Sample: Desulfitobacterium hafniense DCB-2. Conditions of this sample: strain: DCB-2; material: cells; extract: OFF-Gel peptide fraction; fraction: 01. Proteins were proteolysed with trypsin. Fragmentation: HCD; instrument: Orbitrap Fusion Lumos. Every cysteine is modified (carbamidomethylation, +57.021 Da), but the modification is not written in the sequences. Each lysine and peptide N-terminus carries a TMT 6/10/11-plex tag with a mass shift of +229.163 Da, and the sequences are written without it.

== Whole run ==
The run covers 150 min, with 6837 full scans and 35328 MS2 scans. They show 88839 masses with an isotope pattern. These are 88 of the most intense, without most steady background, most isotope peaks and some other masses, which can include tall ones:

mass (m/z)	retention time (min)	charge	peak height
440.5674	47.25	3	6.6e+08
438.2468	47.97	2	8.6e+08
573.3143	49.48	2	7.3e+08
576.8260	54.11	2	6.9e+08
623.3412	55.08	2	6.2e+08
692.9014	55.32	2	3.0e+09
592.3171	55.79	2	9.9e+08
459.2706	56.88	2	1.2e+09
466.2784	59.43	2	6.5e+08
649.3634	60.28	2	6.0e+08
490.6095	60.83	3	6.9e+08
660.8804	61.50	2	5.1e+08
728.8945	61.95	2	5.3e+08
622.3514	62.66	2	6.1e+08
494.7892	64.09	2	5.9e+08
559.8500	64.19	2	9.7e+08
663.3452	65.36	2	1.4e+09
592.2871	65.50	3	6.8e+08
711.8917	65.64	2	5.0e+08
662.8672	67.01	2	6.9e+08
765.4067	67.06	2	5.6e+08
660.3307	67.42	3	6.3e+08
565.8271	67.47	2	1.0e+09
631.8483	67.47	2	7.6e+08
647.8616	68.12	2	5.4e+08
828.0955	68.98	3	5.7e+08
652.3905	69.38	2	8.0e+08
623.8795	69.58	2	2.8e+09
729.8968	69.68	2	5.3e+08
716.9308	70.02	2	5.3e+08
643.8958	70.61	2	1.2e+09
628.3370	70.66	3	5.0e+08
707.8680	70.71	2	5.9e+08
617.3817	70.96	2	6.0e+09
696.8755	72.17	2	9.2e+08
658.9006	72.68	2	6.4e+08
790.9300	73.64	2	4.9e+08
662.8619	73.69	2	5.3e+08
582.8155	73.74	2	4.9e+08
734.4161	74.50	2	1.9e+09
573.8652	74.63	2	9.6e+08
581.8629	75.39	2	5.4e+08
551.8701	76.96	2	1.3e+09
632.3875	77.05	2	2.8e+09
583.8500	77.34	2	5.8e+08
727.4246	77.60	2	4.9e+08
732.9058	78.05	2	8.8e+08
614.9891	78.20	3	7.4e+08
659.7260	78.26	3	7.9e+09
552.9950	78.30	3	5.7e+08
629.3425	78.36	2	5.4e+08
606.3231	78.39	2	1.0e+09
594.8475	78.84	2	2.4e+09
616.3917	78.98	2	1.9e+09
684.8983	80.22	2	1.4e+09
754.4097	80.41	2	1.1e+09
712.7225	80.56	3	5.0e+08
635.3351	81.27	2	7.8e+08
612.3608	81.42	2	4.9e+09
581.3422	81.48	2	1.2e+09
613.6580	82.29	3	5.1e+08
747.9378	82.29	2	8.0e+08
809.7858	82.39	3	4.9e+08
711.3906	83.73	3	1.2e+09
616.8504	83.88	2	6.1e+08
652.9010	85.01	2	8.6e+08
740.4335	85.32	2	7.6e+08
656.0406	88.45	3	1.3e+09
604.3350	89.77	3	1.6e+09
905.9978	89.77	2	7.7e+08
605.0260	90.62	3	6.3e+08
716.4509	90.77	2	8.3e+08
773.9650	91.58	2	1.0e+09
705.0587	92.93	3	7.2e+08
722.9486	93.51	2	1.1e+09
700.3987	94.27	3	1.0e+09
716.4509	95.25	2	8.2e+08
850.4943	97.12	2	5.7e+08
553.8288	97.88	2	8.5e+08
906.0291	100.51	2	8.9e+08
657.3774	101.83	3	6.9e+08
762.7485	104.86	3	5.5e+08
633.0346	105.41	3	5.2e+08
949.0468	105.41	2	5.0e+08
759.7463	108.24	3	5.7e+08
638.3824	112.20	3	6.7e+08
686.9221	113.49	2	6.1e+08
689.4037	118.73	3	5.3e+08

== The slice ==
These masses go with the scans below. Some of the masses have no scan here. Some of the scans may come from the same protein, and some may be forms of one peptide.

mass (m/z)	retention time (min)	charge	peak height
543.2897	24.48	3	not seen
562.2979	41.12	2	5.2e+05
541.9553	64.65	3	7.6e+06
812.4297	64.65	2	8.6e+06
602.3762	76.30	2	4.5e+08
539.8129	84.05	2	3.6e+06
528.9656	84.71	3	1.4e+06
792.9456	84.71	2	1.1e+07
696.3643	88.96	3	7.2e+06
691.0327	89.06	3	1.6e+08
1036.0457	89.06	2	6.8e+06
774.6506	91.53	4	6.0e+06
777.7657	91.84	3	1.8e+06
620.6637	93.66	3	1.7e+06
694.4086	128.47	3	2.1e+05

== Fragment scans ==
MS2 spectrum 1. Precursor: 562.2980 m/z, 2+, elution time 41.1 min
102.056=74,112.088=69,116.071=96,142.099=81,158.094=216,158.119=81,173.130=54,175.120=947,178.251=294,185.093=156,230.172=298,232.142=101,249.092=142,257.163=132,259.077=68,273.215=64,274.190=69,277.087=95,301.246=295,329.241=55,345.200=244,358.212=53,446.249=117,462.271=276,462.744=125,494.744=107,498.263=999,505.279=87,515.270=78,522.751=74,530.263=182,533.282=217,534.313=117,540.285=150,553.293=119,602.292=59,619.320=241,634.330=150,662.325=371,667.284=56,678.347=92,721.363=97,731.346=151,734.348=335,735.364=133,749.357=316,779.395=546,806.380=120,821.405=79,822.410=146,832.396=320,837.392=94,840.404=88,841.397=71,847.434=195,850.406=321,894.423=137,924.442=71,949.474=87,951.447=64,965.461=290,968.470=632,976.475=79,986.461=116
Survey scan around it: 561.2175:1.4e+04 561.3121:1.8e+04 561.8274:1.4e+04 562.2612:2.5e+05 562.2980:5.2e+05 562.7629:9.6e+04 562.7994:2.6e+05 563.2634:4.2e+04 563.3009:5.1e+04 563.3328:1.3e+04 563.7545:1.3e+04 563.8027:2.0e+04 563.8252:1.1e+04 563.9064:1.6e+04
Shortlist: {"DTSESTVR": 0.99}
Ions assigned:
mz,ion
175.120,y1
274.190,y2
462.271,y4
678.347,y6
779.395,y7
345.200,b1
446.249,b2
533.282,b3
662.325,b4
749.357,b5
850.406,b6
949.474,b7
158.094,y1-17
257.163,y2-17
358.212,y3-17
515.270,b3-18
731.346,b5-18
832.396,b6-18
634.330,a4
721.363,a5
822.410,a6
553.293,parent-18^2
102.056,imm. E
112.088,imm. R-17
230.172,cleaved tag

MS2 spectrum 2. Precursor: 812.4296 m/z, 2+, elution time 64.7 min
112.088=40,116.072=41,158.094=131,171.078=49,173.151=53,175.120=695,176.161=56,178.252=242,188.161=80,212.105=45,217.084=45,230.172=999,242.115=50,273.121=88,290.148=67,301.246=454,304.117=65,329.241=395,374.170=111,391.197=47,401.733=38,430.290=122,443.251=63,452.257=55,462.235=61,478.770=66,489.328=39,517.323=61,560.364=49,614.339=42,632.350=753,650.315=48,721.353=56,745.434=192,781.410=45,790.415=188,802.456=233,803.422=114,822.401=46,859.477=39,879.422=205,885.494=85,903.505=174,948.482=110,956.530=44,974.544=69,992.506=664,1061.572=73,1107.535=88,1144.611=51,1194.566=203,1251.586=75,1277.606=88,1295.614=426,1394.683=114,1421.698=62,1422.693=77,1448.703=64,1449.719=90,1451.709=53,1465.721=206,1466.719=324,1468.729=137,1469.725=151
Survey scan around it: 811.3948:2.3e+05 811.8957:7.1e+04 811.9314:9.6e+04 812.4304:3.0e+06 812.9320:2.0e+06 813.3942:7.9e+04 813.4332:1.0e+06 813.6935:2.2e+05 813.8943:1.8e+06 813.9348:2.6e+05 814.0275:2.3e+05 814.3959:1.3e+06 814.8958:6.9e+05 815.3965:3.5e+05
Shortlist: {"VTSDIGTASTATDR": 0.99}
Ions assigned:
mz,ion
175.120,y1
290.148,y2
391.197,y3
462.235,y4
650.315,y6
721.353,y7
822.401,y8
879.422,y9
992.506,y10
1107.535,y11
1194.566,y12
1295.614,y13
329.241,b1
430.290,b2
517.323,b3
632.350,b4
745.434,b5
802.456,b6
903.505,b7
974.544,b8
1061.572,b9
158.094,y1-17
273.121,y2-17
374.170,y3-17
1277.606,y13-18
614.339,b4-18
885.494,b7-18
956.530,b8-18
1144.611,b10-18
301.246,a1
489.328,a3
803.422,parent-18^2
217.084,internal TD
304.117,internal TSD
112.088,imm. R-17
230.172,cleaved tag

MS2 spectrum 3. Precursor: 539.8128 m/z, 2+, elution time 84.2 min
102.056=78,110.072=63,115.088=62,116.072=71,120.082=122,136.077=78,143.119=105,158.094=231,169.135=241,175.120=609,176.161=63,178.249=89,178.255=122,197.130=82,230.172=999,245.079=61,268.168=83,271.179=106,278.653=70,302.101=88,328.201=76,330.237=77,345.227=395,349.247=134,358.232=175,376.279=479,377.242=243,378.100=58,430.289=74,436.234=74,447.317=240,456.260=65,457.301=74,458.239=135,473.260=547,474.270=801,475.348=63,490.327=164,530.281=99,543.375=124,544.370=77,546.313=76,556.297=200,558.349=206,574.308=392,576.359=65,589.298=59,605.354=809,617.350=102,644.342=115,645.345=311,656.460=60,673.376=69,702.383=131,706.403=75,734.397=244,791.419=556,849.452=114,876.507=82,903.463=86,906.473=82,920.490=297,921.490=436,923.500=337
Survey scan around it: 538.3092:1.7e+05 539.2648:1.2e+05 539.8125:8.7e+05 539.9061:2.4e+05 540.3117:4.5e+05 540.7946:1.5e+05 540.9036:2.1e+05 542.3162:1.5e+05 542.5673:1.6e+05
Shortlist: {"FLDEGLR": 0.99}
Ions assigned:
mz,ion
175.120,y1
345.227,y3
474.270,y4
589.298,y5
702.383,y6
377.242,b1
490.327,b2
605.354,b3
734.397,b4
791.419,b5
158.094,y1-17
271.179,y2-17
328.201,y3-17
456.260,y4-18
349.247,a1
706.403,a4
302.101,internal DEG
102.056,imm. E
120.082,imm. F
230.172,cleaved tag

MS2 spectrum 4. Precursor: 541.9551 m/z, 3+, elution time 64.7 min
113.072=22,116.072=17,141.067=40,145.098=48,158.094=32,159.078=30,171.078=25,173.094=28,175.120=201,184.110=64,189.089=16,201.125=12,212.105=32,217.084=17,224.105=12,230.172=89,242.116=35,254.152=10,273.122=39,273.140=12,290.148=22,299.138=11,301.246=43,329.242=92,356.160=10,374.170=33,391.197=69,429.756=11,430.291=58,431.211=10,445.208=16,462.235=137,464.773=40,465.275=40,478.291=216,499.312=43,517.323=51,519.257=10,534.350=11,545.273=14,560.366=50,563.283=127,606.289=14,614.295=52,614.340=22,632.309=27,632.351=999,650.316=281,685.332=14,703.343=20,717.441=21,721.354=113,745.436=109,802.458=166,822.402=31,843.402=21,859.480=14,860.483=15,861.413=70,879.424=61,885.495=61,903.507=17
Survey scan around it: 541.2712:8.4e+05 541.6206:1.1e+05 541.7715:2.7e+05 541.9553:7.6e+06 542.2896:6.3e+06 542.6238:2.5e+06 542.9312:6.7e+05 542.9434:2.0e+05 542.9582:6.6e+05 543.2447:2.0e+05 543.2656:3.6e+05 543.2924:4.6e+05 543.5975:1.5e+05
Same neutral mass as scan 2, at another charge and at about the same time. The peaks in common include that scan's y1, y2, y3, y4, y6, y7, y8 and y9.
Shortlist: {"VTSDIGTASTATDR": 0.99}
Ions assigned:
mz,ion
175.120,y1
290.148,y2
391.197,y3
462.235,y4
563.283,y5
650.316,y6
721.354,y7
822.402,y8
879.424,y9
329.242,b1
430.291,b2
517.323,b3
632.351,b4
745.436,b5
802.458,b6
903.507,b7
158.094,y1-17
273.122,y2-17
374.170,y3-17
445.208,y4-17
545.273,y5-18
273.140,y5-18^2
632.309,y6-18
703.343,y7-18
861.413,y9-18
431.211,y9-18^2
499.312,b3-18
614.340,b4-18
885.495,b7-18
301.246,a1
717.441,a5
141.067,internal GT-18
145.098,internal TA-28
159.078,internal GT
171.078,internal TS-18
173.094,internal TA
189.089,internal TS
217.084,internal TD
230.172,cleaved tag

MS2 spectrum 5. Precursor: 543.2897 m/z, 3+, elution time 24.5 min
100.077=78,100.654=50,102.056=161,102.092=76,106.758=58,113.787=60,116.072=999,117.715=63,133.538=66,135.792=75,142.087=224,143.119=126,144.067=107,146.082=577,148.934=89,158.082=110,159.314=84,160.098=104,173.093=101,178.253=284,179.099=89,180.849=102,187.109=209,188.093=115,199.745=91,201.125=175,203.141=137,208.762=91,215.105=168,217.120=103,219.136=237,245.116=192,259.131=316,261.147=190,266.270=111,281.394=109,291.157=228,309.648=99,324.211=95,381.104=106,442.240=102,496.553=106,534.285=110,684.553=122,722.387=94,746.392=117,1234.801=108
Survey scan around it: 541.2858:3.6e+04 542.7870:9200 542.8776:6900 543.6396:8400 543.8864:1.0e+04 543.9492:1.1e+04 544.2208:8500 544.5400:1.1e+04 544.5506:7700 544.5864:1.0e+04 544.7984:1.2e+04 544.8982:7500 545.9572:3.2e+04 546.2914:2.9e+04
Shortlist: no reliable match

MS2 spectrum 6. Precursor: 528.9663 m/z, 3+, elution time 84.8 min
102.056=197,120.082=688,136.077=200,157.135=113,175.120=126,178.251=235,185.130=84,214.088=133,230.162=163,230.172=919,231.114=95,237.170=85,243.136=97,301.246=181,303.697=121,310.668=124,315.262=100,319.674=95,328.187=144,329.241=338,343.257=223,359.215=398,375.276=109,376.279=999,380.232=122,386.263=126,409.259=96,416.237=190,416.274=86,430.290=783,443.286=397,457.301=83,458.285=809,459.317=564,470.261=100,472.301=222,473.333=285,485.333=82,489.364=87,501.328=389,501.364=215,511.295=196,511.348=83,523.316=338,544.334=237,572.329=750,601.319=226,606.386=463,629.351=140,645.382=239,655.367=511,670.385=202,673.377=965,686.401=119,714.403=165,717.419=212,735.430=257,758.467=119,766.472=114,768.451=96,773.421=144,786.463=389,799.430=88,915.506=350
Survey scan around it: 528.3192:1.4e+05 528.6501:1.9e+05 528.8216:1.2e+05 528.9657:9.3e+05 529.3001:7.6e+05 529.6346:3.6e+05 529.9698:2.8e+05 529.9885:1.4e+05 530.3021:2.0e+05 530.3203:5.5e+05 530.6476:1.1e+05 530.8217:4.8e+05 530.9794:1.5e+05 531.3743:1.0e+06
Shortlist: {"VNETLEFM(ox)K": 0.99}
Ions assigned:
mz,ion
376.279,y1
523.316,y2
670.385,y3
799.430,y4
329.241,b1
443.286,b2
572.329,b3
673.377,b4
786.463,b5
915.506,b6
459.317,y2-64
606.386,y3-64
735.430,y4-64
655.367,b4-18
768.451,b5-18
301.246,a1
544.334,a3
645.382,a4
758.467,a5
102.056,imm. E
120.082,imm. F
230.172,cleaved tag

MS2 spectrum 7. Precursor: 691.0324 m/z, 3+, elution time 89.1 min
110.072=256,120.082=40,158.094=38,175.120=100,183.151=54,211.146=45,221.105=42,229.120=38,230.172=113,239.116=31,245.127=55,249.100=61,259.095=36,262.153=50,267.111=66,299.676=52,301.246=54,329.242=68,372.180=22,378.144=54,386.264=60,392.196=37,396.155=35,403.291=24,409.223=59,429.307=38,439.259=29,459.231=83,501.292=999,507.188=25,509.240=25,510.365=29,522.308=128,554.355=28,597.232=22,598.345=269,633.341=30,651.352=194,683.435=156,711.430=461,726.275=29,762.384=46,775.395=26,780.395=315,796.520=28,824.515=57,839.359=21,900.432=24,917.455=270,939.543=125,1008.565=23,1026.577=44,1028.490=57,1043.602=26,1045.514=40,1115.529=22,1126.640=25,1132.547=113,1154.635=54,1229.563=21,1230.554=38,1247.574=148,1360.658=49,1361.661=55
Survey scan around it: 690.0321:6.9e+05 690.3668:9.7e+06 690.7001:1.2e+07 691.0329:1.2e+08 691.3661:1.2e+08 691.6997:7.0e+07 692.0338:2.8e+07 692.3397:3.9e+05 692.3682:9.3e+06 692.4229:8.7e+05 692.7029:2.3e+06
Shortlist: {"VGDPLIDSQHEELFSR": 0.99}
Ions assigned:
mz,ion
175.120,y1
262.153,y2
409.223,y3
522.308,y4
651.352,y5
780.395,y6
917.455,y7
459.231,y7^2
1045.514,y8
1132.547,y9
1247.574,y10
1360.658,y11
329.242,b1
386.264,b2
501.292,b3
598.345,b4
711.430,b5
824.515,b6
939.543,b7
1026.577,b8
1154.635,b9
775.395,b12^2
158.094,y1-17
245.127,y2-17
392.196,y3-17
633.341,y5-18
762.384,y6-18
900.432,y7-17
1028.490,y8-17
1115.529,y9-17
1229.563,y10-18
1230.554,y10-17
1008.565,b8-18
301.246,a1
683.435,a5
796.520,a6
1126.640,a9
183.151,internal PL-28
211.146,internal PL
229.120,internal ID
239.116,internal HE-28
249.100,internal HE-18
259.095,internal EE
267.111,internal HE
372.180,internal EEL
378.144,internal HEE-18
396.155,internal HEE
439.259,internal DPLI
509.240,internal HEEL
110.072,imm. H
120.082,imm. F
230.172,cleaved tag
1361.661,y11 13C

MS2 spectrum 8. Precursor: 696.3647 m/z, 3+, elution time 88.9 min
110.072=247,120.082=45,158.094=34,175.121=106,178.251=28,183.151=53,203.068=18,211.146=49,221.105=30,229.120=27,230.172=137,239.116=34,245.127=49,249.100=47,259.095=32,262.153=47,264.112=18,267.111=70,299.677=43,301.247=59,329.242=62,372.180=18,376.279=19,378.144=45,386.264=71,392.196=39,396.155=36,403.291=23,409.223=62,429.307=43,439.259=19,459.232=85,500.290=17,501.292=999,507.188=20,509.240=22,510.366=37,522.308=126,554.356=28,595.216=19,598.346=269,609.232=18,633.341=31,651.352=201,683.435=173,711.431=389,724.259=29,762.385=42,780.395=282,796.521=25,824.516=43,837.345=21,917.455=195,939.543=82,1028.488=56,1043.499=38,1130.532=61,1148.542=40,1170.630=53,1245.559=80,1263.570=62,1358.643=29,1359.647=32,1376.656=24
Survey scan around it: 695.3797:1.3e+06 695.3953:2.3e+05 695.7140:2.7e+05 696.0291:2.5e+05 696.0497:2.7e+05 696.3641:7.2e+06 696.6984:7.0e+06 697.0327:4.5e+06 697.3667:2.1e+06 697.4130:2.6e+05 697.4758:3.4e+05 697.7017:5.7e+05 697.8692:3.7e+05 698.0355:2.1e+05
Shortlist: none found

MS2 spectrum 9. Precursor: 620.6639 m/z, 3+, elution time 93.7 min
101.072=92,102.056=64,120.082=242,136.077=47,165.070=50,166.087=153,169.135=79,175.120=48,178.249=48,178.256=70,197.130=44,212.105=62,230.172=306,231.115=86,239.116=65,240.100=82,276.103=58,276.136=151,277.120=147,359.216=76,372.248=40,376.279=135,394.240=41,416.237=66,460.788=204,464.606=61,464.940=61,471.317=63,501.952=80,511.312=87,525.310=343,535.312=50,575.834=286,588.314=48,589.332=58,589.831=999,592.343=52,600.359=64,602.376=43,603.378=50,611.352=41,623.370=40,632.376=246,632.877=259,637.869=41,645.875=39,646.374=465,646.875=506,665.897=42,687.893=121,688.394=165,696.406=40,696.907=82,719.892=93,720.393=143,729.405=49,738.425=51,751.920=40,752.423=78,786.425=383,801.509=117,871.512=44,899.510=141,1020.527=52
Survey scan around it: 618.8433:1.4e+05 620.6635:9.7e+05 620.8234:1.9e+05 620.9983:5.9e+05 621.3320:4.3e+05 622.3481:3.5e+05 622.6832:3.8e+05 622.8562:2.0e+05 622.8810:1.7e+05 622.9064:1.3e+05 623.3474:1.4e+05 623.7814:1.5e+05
Shortlist: {"EGFKEELM(ox)QQF": 0.99}
Ions assigned:
mz,ion
166.087,y1
359.216,b1
416.237,b2
460.788,b4^2
525.310,b5^2
589.831,b6^2
646.374,b7^2
719.892,b8^2
276.136,y2-18
277.120,y2-17
535.312,a3
101.072,imm. Q
102.056,imm. E
120.082,imm. F
230.172,cleaved tag
646.875,b7^2 13C
720.393,b8^2 13C

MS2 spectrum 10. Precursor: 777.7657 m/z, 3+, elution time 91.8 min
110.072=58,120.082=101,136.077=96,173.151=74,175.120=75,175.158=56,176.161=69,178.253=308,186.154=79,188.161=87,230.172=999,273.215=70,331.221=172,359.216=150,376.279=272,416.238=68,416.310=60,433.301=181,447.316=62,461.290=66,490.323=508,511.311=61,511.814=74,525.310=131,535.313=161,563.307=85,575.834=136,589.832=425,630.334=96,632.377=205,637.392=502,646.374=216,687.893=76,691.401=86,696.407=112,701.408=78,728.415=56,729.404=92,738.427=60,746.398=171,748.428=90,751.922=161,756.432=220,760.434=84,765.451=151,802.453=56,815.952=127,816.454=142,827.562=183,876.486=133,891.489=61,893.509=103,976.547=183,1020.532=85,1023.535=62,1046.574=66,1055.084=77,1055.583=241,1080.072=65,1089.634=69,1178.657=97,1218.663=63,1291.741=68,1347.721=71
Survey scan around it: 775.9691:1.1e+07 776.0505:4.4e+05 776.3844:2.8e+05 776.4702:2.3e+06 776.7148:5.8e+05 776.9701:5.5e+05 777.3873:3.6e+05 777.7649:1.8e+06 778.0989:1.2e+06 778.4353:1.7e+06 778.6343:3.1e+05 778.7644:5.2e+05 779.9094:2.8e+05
Against scan 9, the neutral mass is about 471.31 Da heavier. The peaks in common include that scan's b1, b2, b5^2, b6^2 and b7^2. Shifted by that mass: that scan's y1 to 637.392 (y4 here).
Shortlist: {"EGFKEELM(ox)QQFGGK": 0.99}
Ions assigned:
mz,ion
376.279,y1
433.301,y2
490.323,y3
637.392,y4
765.451,y5
893.509,y6
359.216,b1
416.238,b2
563.307,b3
525.310,b5^2
1178.657,b6
589.832,b6^2
1291.741,b7
646.374,b7^2
748.428,y5-17
876.486,y6-17
976.547,y7-64
1089.634,y8-64
1347.721,y10-64
331.221,a1
535.313,a3
756.432,parent-64^3
691.401,internal GFKE
120.082,imm. F
230.172,cleaved tag

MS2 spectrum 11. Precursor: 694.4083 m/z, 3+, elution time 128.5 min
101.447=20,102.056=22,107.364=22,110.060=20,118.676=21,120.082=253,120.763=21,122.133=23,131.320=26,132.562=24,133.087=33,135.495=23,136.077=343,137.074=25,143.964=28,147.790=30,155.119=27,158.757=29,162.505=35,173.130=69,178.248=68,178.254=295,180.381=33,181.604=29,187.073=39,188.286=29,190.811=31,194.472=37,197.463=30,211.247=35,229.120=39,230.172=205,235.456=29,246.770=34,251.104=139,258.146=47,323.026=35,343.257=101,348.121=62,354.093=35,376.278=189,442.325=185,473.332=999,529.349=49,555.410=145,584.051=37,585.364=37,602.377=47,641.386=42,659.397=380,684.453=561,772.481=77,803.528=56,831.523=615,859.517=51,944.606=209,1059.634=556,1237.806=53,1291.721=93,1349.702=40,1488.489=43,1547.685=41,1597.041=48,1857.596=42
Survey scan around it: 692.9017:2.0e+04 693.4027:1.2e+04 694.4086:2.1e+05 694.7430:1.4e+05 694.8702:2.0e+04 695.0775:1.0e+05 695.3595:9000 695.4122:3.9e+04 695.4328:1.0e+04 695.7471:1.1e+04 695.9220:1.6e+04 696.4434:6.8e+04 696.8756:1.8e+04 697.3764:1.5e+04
Shortlist: {"LVLEFIDYSLGEPK": 0.99}
Ions assigned:
mz,ion
376.278,y1
473.332,y2
602.377,y3
659.397,y4
772.481,y5
859.517,y6
343.257,b1
442.325,b2
555.410,b3
684.453,b4
831.523,b5
944.606,b6
1059.634,b7
641.386,y4-18
1291.721,b9-18
803.528,a5
187.073,internal GE
229.120,internal ID
251.104,internal YS
258.146,internal SLG
102.056,imm. E
120.082,imm. F
136.077,imm. Y
230.172,cleaved tag

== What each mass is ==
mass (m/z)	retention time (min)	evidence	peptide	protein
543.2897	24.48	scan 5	unknown	-
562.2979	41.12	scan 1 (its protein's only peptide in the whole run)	DTSESTVR	Radical SAM domain protein (B8FR51) (rests on one peptide)
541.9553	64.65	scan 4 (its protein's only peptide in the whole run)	VTSDIGTASTATDR	Ig domain protein group 2 domain protein (B8FYX1) (rests on one peptide)
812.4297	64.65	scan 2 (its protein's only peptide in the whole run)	VTSDIGTASTATDR	Ig domain protein group 2 domain protein (B8FYX1) (rests on one peptide)
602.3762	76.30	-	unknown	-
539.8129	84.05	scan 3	FLDEGLR	rpoB
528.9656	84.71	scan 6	VNETLEFM(ox)K	Hemerythrin-like metal-binding protein (B8FST2)
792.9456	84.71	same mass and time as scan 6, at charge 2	VNETLEFM(ox)K	Hemerythrin-like metal-binding protein (B8FST2)
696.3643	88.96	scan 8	unknown	-
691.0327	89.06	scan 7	VGDPLIDSQHEELFSR	Hemerythrin-like metal-binding protein (B8FST2)
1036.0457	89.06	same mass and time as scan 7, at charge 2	VGDPLIDSQHEELFSR	Hemerythrin-like metal-binding protein (B8FST2)
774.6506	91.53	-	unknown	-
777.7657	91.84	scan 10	EGFKEELM(ox)QQFGGK	Hemerythrin-like metal-binding protein (B8FST2)
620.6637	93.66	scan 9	EGFKEELM(ox)QQF	Hemerythrin-like metal-binding protein (B8FST2)
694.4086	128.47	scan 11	LVLEFIDYSLGEPK	rpoB

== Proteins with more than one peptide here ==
- Scans 3 and 11: 2 peptides of DNA-directed RNA polymerase subunit beta (rpoB, B8G1V8). These scans cover residues 38-44 and 60-73 of its 1115 residues.
- Scans 6, 7, 9 and 10: 4 peptides of Hemerythrin-like metal-binding protein (Dhaf_2262, B8FST2). These scans cover residues 9-24, 45-53 and 99-112 of its 139 residues.